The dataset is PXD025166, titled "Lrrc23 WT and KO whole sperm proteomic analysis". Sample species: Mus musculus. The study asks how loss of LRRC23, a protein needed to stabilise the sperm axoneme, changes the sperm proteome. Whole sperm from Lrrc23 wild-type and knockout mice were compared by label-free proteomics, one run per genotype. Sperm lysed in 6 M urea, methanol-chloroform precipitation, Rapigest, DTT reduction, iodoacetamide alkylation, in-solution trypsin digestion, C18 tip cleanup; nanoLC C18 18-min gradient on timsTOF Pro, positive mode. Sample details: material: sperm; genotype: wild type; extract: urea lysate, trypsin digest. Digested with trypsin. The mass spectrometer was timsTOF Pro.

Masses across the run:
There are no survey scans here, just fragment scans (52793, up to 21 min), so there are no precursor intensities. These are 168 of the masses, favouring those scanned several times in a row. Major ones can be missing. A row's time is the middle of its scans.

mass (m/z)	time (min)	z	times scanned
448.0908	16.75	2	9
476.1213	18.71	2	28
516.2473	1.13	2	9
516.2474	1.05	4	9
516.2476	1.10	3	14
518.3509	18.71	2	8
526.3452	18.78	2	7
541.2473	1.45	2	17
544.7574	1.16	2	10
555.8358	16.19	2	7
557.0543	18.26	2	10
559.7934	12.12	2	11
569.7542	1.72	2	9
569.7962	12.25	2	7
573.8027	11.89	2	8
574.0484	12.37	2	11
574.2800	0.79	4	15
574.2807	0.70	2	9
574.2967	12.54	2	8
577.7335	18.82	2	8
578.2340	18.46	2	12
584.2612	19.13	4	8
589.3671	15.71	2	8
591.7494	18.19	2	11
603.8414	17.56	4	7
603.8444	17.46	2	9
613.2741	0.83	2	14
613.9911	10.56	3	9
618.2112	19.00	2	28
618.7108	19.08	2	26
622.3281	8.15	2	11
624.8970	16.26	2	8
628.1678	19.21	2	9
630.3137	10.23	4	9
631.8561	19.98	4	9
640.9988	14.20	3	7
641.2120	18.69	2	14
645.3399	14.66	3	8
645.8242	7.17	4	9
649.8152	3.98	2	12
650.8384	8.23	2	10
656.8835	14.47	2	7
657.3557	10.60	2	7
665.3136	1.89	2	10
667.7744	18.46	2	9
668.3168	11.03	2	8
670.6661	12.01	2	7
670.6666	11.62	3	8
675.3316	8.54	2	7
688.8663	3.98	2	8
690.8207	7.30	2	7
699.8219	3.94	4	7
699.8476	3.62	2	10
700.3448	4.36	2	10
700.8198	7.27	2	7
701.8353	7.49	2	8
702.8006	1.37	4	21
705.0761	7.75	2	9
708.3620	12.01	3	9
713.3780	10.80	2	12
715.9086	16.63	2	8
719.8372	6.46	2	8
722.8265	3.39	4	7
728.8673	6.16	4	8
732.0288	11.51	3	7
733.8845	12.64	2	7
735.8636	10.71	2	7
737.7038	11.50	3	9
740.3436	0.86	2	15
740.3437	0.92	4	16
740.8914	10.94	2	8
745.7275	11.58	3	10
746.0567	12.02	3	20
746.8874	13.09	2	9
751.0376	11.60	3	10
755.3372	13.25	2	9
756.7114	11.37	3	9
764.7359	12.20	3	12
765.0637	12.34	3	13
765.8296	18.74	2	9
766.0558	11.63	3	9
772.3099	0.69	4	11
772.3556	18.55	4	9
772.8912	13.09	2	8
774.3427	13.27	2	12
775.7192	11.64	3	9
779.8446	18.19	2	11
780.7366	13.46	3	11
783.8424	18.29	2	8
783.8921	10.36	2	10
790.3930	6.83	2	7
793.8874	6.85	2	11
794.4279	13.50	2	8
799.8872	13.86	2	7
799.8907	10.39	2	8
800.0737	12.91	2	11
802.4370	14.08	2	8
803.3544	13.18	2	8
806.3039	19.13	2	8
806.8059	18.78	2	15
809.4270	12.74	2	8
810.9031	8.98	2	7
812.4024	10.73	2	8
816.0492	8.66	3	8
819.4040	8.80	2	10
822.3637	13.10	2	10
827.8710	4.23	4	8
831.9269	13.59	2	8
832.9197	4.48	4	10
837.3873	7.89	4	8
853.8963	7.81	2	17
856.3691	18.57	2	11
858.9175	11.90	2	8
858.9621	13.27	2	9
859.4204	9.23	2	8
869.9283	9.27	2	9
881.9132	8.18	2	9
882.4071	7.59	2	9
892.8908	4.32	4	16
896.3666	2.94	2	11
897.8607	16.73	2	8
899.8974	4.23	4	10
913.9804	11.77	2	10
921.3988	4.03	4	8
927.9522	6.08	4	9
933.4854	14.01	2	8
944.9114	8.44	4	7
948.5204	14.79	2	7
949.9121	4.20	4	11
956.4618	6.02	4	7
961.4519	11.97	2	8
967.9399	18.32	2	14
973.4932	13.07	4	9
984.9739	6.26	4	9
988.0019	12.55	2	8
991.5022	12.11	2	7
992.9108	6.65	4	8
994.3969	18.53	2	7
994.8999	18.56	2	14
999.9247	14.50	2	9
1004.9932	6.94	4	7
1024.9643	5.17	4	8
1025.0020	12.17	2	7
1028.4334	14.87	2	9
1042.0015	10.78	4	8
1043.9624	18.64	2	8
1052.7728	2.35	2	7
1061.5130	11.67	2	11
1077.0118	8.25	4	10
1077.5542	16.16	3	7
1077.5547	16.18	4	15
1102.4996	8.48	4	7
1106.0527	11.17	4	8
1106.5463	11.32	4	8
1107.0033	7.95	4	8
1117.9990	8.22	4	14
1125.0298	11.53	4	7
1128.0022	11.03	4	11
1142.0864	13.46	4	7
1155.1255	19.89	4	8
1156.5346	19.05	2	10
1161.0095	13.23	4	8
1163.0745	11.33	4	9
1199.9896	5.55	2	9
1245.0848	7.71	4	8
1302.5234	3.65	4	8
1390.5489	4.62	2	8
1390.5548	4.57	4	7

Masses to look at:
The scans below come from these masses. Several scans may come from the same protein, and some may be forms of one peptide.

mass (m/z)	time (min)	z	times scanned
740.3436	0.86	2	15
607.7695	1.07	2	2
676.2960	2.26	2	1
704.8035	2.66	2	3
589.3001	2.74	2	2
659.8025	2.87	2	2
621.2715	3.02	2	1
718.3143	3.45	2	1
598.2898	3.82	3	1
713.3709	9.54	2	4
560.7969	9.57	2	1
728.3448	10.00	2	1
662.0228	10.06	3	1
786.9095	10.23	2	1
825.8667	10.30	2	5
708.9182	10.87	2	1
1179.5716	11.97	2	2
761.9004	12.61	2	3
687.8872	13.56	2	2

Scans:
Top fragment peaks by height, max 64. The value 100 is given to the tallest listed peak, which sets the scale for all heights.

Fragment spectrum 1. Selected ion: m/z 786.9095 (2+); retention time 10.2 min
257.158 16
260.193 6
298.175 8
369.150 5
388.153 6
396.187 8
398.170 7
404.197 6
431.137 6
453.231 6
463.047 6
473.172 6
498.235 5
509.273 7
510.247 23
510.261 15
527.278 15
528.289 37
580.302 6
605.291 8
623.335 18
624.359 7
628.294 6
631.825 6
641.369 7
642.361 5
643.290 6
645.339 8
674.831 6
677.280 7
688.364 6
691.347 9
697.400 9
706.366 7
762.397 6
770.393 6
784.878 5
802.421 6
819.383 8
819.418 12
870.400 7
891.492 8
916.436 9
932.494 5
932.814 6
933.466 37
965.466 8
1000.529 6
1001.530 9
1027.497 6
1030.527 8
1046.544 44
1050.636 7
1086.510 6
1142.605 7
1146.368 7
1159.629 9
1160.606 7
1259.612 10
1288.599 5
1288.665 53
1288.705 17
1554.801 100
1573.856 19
Candidate sequences: unassigned

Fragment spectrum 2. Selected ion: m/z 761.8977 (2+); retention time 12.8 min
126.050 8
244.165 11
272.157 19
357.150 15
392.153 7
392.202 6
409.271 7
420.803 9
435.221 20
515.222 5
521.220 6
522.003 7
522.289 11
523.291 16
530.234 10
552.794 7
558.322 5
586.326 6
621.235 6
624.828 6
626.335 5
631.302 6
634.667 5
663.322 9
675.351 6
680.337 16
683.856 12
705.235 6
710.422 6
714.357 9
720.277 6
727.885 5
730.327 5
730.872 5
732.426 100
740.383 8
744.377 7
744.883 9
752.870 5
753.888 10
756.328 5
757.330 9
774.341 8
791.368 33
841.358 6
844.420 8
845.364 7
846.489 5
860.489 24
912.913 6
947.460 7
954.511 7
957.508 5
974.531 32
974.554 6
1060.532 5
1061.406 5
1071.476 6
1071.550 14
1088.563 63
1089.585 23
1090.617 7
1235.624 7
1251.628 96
Candidate sequences:
1) (+57.02)-TLYNNQPIDFLK, probability 55%
Labelled peaks:
244.17 → a2
272.16 → b2
357.15 → int. NNQ
392.15 → int. YNN
435.22 → b3
522.29 → y4
663.32 → b5
732.43 → y6
774.34 → b6-NH3
791.37 → b6
860.49 → y7
957.51 → y8-NH3
974.53 → y8
1071.55 → y9-NH3
1088.56 → y9
1251.63 → y10

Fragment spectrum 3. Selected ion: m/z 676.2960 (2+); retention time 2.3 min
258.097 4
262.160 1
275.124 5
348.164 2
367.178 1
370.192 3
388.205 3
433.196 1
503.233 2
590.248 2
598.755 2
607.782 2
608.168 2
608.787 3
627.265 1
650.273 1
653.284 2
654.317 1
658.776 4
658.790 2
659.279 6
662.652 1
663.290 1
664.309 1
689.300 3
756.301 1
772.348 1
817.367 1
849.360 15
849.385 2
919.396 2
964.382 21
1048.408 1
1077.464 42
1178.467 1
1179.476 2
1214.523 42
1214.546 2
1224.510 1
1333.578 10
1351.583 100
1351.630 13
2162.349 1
Candidate sequences:
1) HHLDGETEEER, probability 99%
Labelled peaks:
275.12 → b2
370.19 → b3-H2O
388.21 → b3
503.23 → b4
598.76 → y10-H2O 2+
663.29 → y5
689.30 → b6
849.36 → y7
964.38 → y8
1077.46 → y9
1214.52 → y10
1351.58 → parent

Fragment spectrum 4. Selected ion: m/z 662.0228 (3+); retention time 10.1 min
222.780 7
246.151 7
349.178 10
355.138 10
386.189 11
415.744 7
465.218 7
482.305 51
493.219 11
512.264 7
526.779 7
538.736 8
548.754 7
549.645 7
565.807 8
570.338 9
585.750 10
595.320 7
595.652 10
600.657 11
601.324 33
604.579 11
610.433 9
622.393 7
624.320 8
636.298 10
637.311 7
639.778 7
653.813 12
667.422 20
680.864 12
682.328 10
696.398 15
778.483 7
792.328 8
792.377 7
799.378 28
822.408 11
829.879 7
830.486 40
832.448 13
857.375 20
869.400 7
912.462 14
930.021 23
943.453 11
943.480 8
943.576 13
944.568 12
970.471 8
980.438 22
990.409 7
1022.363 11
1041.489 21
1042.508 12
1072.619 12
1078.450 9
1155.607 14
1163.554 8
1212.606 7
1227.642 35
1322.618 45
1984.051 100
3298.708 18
Candidate sequences:
1) ALHGEQYLELYK(+57.02)PLPR, probability 40%
Labelled peaks:
415.74 → y6 2+
482.31 → y4
636.30 → b6
667.42 → y5
799.38 → b7
830.49 → y6
912.46 → b8
943.58 → y7
1041.49 → b9
1072.62 → y8
1984.05 → parent

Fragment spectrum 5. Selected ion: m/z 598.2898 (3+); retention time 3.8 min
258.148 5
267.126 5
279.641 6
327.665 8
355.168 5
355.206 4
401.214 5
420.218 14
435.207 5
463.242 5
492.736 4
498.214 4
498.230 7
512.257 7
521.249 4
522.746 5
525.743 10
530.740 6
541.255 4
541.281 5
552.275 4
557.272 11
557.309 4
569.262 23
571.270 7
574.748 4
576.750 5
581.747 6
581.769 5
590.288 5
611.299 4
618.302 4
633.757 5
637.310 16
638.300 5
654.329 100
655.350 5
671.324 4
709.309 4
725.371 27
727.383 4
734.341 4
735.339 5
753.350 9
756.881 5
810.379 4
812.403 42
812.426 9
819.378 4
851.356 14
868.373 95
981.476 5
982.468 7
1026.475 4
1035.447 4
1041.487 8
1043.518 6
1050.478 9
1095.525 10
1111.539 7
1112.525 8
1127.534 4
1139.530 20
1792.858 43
Candidate sequences:
1) RPEDAPSDLSAPHSSAR, probability 99%
Labelled peaks:
327.67 → y6 2+
355.21 → a3
420.22 → y4
463.24 → y9 2+
498.23 → b4
525.74 → b10-H2O 2+
557.27 → y5
569.26 → b5
571.27 → int. PSDLSA
637.31 → y6-NH3
654.33 → y6
725.37 → y7
735.34 → b7-H2O
753.35 → b7
810.38 → y16-NH3 2+
812.40 → y8
851.36 → b8-NH3
868.37 → b8
981.48 → b9
1050.48 → b10-H2O
1111.54 → a11
1127.53 → y11
1139.53 → b11
1792.86 → parent

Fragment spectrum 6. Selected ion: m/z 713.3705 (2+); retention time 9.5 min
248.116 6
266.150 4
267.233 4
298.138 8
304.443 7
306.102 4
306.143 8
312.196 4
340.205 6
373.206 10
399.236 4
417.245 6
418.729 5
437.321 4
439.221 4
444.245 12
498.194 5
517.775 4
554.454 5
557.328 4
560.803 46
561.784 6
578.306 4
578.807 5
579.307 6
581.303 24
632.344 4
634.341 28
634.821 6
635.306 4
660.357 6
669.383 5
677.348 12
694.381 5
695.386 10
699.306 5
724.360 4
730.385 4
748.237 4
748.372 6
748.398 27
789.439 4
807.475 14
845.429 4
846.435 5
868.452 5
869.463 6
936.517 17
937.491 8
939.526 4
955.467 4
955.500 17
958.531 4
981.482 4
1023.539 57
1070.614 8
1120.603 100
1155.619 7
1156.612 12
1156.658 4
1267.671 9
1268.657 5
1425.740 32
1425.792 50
Candidate sequences:
1) SAFPSEILHAPEK, probability 99%
Labelled peaks:
298.14 → int. APE
306.14 → b3
373.21 → y3
444.25 → y4
560.80 → y10 2+
581.30 → y5
634.34 → y11 2+
694.38 → y6
807.48 → y7
845.43 → b8
936.52 → y8
1023.54 → y9
1120.60 → y10
1267.67 → y11
1425.74 → parent

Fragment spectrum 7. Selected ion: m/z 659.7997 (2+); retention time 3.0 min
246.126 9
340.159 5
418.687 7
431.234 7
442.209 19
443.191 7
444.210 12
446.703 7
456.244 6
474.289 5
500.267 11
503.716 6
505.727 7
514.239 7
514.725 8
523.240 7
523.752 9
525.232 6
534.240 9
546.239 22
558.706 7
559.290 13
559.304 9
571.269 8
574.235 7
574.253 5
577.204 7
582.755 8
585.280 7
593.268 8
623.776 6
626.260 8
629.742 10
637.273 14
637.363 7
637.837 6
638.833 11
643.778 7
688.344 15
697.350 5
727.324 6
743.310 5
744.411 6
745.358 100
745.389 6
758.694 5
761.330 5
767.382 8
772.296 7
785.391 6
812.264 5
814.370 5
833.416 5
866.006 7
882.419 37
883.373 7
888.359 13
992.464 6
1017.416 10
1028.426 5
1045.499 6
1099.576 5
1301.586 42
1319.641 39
Candidate sequences:
1) C(+57.02)LYHGEGAQQR, probability 99%
Labelled peaks:
246.13 → a2
431.23 → y3
514.24 → y9-H2O 2+
514.73 → y9-NH3 2+
523.24 → y9 2+
559.29 → y5
571.27 → y10-NH3 2+
574.25 → b4
688.34 → y6
745.36 → y7
882.42 → y8
888.36 → b8
1045.50 → y9

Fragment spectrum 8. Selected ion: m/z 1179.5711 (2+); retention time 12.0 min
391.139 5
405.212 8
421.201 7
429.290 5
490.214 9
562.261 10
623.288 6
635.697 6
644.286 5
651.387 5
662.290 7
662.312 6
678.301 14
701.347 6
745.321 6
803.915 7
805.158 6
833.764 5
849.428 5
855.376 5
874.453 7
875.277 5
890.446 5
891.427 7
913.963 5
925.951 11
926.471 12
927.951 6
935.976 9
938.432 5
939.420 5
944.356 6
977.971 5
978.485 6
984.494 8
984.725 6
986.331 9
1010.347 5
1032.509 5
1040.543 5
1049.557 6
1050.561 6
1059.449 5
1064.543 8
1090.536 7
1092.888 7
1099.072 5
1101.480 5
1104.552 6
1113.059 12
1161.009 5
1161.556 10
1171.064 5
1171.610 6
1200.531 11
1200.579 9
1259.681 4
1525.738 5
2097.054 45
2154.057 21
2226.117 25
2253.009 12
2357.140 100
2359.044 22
Candidate sequences:
1) (+57.02)-AYLSEGPYYVKPVATTAVEGAD, probability 75%
Labelled peaks:
391.14 → y4
405.21 → b3
490.21 → y5
644.29 → y7-H2O
662.29 → y7
678.30 → b6
890.45 → b16-H2O 2+
925.95 → b17-H2O 2+
926.47 → b17-NH3 2+
938.43 → b8
984.49 → b18 2+
1101.48 → b9
1104.55 → b21-NH3 2+
1113.06 → b21 2+
1171.06 → parent-NH3 2+
1200.58 → b10
2097.05 → b19
2154.06 → b20

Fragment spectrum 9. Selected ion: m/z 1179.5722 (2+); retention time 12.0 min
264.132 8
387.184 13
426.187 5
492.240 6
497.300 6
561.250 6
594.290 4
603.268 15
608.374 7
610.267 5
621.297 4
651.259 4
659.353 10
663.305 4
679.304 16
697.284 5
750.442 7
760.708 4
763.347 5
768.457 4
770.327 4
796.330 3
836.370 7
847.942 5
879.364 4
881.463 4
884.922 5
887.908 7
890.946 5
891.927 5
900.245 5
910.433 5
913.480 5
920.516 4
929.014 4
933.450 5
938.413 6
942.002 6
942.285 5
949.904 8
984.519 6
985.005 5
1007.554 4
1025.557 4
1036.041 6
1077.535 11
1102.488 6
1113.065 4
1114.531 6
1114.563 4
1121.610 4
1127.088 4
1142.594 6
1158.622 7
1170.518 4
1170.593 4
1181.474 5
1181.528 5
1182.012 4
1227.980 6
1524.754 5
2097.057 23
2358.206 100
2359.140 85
Candidate sequences:
1) (+57.02)-AYLSEGPYYVKPVATTAVEGAD, probability 75%
Labelled peaks:
264.13 → a2
387.18 → int. LSEG
492.24 → b4
561.25 → y6
603.27 → b5-H2O
621.30 → b5
763.35 → y8
890.95 → b16-NH3 2+
910.43 → a8
933.45 → y10
938.41 → b8
984.52 → b18 2+
1077.54 → b20 2+
1113.07 → b21 2+
1158.62 → y12
1170.59 → parent-H2O 2+
1524.75 → b13
2097.06 → b19

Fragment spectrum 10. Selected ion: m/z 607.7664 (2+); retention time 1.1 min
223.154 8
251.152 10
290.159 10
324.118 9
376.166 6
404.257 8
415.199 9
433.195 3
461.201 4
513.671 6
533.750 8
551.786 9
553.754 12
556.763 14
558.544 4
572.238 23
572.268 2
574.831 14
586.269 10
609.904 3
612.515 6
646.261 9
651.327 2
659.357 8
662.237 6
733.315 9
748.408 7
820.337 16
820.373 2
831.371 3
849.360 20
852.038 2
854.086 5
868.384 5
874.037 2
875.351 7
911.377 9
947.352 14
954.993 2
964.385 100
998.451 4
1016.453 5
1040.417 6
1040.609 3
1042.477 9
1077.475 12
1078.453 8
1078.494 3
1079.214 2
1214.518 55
Against scan 3, this peptide measures about 137.06 Da lighter. Shared peaks include that scan's y7, y8 and y9. Moved by the same mass: that scan's b3 to 251.15 (b2 here).
Candidate sequences:
1) HLDGETEEER, probability 99%
Labelled peaks:
223.15 → a2
251.15 → b2
415.20 → y3-H2O
646.26 → y5-NH3
849.36 → y7
911.38 → b8
947.35 → y8-NH3
964.39 → y8
1040.42 → b9
1077.48 → y9

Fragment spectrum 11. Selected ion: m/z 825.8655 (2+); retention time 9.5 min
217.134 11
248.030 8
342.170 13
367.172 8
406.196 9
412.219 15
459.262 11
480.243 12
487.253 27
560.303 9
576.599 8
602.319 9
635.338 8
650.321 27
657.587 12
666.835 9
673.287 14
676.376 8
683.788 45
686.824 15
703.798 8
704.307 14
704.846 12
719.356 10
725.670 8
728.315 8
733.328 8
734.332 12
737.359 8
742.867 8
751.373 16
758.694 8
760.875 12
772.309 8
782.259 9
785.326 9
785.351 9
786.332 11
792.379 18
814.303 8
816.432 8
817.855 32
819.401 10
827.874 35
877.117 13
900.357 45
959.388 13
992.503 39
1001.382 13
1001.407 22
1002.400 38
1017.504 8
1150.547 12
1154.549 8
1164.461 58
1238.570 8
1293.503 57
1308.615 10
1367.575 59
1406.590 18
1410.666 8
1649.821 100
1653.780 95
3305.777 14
Candidate sequences:
1) MLLEYTDSSYDE(+57.02)K, probability 30%
2) MLLEYTDSSYD(+57.02)EK, probability 30%
3) MLLEYTD(+57.02)SSYDEK, probability 15%
Labelled peaks for the first candidate:
217.13 → a2
406.20 → int. LEY
459.26 → a4
487.25 → b4
650.32 → b5
703.80 → y11 2+
751.37 → b6
785.33 → y6
900.36 → y7
1001.41 → y8
1164.46 → y9
1293.50 → y10
1406.59 → y11

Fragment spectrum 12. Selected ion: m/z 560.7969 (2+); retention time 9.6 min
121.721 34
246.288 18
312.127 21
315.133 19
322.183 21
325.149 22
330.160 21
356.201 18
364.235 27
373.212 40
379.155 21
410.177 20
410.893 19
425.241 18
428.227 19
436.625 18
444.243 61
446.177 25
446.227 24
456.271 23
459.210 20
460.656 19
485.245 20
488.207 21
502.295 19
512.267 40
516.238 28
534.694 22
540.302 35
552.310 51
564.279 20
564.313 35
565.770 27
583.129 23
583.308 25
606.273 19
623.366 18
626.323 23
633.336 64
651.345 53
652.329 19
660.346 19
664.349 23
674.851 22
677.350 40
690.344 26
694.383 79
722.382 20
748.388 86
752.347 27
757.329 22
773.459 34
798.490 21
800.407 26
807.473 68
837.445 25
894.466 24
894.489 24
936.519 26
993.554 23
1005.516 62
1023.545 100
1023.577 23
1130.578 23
Against scan 6, this peptide measures about 305.15 Da lighter. Recurring here: that scan's y3, y4, y6, y7, y8 and y9.
Candidate sequences:
1) PSEILHAPEK, probability 90%
Labelled peaks:
364.24 → int. ILH
373.21 → y3
444.24 → y4
540.30 → b5
564.28 → y5-NH3
677.35 → b6
694.38 → y6
748.39 → b7
807.47 → y7
936.52 → y8
1023.55 → y9

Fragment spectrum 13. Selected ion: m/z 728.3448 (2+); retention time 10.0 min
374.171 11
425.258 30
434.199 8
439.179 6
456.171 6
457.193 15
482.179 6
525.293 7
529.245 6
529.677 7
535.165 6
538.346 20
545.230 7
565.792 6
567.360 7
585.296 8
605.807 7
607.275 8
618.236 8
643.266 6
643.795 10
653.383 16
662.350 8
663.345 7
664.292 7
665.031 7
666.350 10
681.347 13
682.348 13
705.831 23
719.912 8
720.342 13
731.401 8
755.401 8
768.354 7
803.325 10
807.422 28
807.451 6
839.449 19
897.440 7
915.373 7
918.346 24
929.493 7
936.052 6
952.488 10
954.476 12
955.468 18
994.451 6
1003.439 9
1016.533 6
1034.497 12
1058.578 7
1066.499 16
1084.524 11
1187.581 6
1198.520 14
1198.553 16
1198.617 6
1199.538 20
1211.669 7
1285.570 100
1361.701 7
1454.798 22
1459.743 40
Candidate sequences:
1) (+57.02)-ISDEDWDIIHR, probability 85%
Labelled peaks:
425.26 → y3
538.35 → y4
653.38 → y5
803.33 → b6
839.45 → y6
918.35 → b7
954.48 → y7
1066.50 → y8-NH3
1198.55 → y9
1285.57 → y10

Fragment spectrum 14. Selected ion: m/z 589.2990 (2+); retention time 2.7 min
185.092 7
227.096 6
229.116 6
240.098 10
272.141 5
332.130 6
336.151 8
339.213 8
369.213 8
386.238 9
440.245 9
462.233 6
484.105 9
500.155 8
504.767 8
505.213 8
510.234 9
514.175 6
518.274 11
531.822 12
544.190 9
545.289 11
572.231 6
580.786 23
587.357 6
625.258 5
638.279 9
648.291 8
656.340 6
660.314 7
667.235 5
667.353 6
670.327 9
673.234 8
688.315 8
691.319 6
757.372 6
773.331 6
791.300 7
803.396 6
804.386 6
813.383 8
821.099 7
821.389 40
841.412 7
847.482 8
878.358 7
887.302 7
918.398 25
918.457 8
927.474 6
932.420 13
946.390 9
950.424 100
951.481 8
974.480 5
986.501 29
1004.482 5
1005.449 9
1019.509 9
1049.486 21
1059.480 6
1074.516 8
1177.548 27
Candidate sequences:
1) KVETSDEEIK, probability 99%
Labelled peaks:
440.25 → b4-H2O
518.27 → y4
545.29 → b5
580.79 → parent-NH3 2+
660.31 → b6
821.39 → y7
918.40 → b8
932.42 → y8-H2O
950.42 → y8
1049.49 → y9

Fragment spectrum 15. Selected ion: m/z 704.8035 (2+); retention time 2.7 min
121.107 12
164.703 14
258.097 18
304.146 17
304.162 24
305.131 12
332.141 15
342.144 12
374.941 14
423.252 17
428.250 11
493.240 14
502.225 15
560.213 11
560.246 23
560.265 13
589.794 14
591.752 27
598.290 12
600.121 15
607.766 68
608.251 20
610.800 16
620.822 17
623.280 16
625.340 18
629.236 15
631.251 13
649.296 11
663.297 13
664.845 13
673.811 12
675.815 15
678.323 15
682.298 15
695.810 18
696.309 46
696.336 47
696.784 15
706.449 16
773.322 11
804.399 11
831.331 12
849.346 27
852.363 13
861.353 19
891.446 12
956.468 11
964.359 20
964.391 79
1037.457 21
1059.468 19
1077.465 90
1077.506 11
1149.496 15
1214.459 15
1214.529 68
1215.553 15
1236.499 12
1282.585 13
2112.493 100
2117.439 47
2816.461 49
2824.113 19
Compared with scan 3, this peptide measures about 57.01 Da heavier. The peaks in common include scan 3's y5, y7, y8, y9 and y10. Moved by the same mass: scan 3's b2 to 332.14.
Candidate sequences:
1) (+57.02)-HHLDGETEEER, probability 80%
2) H(+57.02)HLDGETEEER, probability 10%
Labelled peaks for the first candidate:
304.15 → a2
304.16 → y2
332.14 → b2
560.27 → b4
607.77 → y10 2+
663.30 → y5
695.81 → parent-H2O 2+
849.35 → y7
964.39 → y8
1059.47 → y9-H2O
1077.47 → y9
1214.53 → y10

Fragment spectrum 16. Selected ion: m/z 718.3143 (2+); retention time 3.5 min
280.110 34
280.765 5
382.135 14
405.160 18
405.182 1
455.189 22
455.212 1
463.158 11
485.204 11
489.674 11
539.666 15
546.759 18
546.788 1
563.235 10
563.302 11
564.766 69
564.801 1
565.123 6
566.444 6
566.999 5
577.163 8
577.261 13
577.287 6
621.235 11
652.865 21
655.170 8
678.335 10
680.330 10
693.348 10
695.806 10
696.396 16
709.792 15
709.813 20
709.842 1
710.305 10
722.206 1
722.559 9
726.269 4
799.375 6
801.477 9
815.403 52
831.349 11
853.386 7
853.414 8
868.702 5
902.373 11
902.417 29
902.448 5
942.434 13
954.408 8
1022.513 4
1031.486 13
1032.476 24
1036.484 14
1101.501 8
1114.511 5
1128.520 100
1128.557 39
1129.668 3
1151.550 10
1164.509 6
Candidate sequences:
1) C(+57.02)FPESHTTEATR, probability 99%
Labelled peaks:
280.11 → a2
405.16 → b3
455.19 → int. ESHT
564.77 → y10 2+
577.29 → y5
621.24 → b5
678.34 → y6
709.81 → parent-NH3 2+
815.40 → y7
902.42 → y8
1031.49 → y9
1128.52 → y10

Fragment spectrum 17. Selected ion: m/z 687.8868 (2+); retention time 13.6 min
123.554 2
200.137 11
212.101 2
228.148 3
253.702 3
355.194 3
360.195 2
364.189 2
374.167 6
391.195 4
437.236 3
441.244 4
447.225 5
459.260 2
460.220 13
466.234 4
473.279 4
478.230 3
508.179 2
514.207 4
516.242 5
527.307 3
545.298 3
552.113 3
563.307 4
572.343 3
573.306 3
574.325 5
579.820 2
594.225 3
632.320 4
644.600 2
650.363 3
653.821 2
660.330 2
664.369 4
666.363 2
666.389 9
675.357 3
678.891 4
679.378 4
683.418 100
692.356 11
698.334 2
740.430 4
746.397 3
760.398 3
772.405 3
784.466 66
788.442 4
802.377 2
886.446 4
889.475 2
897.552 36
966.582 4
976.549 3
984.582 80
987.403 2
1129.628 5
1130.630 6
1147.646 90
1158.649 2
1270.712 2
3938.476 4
Candidate sequences:
1) NIYSLTPLLGQR, probability 99%
Labelled peaks:
200.14 → a2
360.20 → y3
364.19 → int. IYS
374.17 → b3-NH3
391.20 → b3
460.22 → b4-H2O
473.28 → y4
478.23 → b4
573.31 → b5-H2O
574.33 → y10 2+
664.37 → a6
666.39 → y6-NH3
678.89 → parent-H2O 2+
679.38 → parent-NH3 2+
683.42 → y6
692.36 → b6
784.47 → y7
897.55 → y8
966.58 → y9-H2O
984.58 → y9
1129.63 → y10-H2O
1130.63 → y10-NH3
1147.65 → y10

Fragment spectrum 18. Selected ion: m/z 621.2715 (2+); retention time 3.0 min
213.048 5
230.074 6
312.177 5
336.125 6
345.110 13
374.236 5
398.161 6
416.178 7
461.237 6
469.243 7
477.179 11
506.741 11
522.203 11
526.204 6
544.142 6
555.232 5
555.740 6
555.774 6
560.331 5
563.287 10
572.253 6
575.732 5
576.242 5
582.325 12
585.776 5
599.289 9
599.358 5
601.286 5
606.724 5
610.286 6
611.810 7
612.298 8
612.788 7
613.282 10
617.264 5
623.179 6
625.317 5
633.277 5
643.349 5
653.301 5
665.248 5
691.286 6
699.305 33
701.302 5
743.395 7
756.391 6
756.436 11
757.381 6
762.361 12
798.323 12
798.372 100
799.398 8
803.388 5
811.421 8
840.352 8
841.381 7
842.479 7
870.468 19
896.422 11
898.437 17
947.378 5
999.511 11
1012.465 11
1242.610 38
Candidate sequences:
1) DNDVVEEEHR, probability 99%
Labelled peaks:
213.05 → b2-NH3
230.07 → b2
312.18 → y2
506.74 → y8 2+
699.31 → y5
798.37 → y6
1012.47 → y8

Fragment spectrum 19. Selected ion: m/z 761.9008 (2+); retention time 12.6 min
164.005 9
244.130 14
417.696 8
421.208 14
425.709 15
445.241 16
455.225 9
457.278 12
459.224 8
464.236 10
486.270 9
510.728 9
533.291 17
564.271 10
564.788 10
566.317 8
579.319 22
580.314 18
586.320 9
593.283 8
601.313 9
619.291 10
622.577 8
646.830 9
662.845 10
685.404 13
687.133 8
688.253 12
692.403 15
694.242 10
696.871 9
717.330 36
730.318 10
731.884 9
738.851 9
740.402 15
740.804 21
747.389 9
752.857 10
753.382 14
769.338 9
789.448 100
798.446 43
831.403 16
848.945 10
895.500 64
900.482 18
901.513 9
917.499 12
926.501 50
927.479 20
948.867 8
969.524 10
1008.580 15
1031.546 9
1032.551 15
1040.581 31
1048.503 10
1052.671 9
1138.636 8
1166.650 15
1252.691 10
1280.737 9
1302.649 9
Candidate sequences:
1) TLYNNQPID(+57.02)FLK, probability 35%
Labelled peaks:
564.79 → y9-NH3 2+
579.32 → y4
692.40 → y5
717.33 → b6-NH3
753.38 → parent-NH3 2+
789.45 → y6
831.40 → b7
900.48 → y7-NH3
917.50 → y7
1031.55 → y8

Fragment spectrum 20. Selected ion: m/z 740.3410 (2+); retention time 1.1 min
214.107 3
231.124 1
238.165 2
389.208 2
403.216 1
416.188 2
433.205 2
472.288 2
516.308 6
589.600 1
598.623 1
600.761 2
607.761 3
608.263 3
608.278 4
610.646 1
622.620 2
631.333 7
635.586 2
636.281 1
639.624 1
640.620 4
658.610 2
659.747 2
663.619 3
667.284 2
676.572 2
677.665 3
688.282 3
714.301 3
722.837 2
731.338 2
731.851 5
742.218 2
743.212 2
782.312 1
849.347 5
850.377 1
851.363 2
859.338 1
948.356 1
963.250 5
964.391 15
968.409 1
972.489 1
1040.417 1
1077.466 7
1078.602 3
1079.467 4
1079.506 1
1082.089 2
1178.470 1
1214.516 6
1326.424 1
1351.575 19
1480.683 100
Compared with scan 3, the neutral mass is about 128.09 Da heavier. Shared peaks include that scan's y7, y8, y9 and y10. Moved by the same mass: that scan's b2 to 403.22 (b3 here), b4 to 631.33 (b5 here).
Candidate sequences:
1) KHHLDGETEEER, probability 99%
Labelled peaks:
238.17 → a2
403.22 → b3
433.21 → y3
516.31 → b4
607.76 → y10 2+
608.26 → y10 2+ isotope
631.33 → b5
667.28 → y11-H2O 2+
731.34 → parent-H2O 2+
849.35 → y7
964.39 → y8
1077.47 → y9
1214.52 → y10
1351.58 → y11

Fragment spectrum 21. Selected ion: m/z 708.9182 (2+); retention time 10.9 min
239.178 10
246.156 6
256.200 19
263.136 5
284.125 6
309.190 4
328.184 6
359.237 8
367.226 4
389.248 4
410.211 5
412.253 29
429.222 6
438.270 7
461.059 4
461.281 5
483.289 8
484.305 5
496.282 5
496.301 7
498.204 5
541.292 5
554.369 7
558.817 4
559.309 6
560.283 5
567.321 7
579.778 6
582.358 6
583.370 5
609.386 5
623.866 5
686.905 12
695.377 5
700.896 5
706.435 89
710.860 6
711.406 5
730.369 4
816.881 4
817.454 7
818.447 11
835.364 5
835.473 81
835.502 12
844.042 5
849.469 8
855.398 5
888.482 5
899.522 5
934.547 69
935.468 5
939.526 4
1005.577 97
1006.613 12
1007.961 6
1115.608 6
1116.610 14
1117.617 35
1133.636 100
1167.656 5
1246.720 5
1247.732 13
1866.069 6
Candidate sequences:
1) (+57.02)-LLQAVEPIHLAR, probability 80%
Labelled peaks:
246.16 → y2
256.20 → a2
359.24 → y3
412.25 → b3
461.28 → int. PIHL
483.29 → b4
496.30 → y4
558.82 → y10-NH3 2+
567.32 → y10 2+
582.36 → b5
609.39 → y5
623.87 → y11 2+
706.44 → y6
711.41 → b6
817.45 → y7-H2O
818.45 → y7-NH3
835.47 → y7
934.55 → y8
1005.58 → y9
1115.61 → y10-H2O
1116.61 → y10-NH3
1133.64 → y10
1246.72 → y11

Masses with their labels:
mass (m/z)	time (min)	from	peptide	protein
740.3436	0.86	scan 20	KHHLDGETEEER	Gstm1
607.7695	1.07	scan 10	HLDGETEEER	Gstm1
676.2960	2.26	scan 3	HHLDGETEEER	Gstm1
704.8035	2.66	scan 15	(+57.02)-HHLDGETEEER (site uncertain)	Gstm1
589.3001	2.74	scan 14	KVETSDEEIK	Ephx1
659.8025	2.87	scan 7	C(+57.02)LYHGEGAQQR	Xpo1
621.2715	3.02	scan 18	DNDVVEEEHR	Ppp4r1
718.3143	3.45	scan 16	C(+57.02)FPESHTTEATR	Blmh
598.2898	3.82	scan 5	RPEDAPSDLSAPHSSAR	Ppp4r1
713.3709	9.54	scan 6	SAFPSEILHAPEK	Ephx1
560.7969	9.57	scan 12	PSEILHAPEK	Ephx1
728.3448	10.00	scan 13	(+57.02)-ISDEDWDIIHR	Hsd17b4
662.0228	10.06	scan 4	ALHGEQYLELYK(+57.02)PLPR (only a guess)	Hsd17b4, if the peptide is right
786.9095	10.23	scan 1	unknown	-
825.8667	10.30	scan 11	MLLEYTDSSYDE(+57.02)K (only a guess)	Gstm1, if the peptide is right
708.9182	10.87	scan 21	(+57.02)-LLQAVEPIHLAR (uncertain)	Psmd5, if the peptide is right
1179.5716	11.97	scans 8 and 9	(+57.02)-AYLSEGPYYVKPVATTAVEGAD (uncertain)	Psmd5, if the peptide is right
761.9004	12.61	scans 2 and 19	(+57.02)-TLYNNQPIDFLK (uncertain)	Blmh, if the peptide is right
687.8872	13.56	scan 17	NIYSLTPLLGQR	Ephx1

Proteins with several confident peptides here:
- Scans 3, 10, 15 and 20: 3 peptides of Glutathione S-transferase Mu 1 (Gstm1, P10649). These scans cover residues 83-94 of its 218 residues. Scan 11 may belong here too.
- Scans 5 and 18: 2 peptides of Serine/threonine-protein phosphatase 4 regulatory subunit 1 (Ppp4r1, Q8K2V1). These scans cover residues 352-378 of its 951 residues.
- Scans 6, 12, 14 and 17: 4 peptides of Epoxide hydrolase 1 (Ephx1, Q9D379). These scans cover residues 52-61, 256-267 and 399-411 of its 455 residues.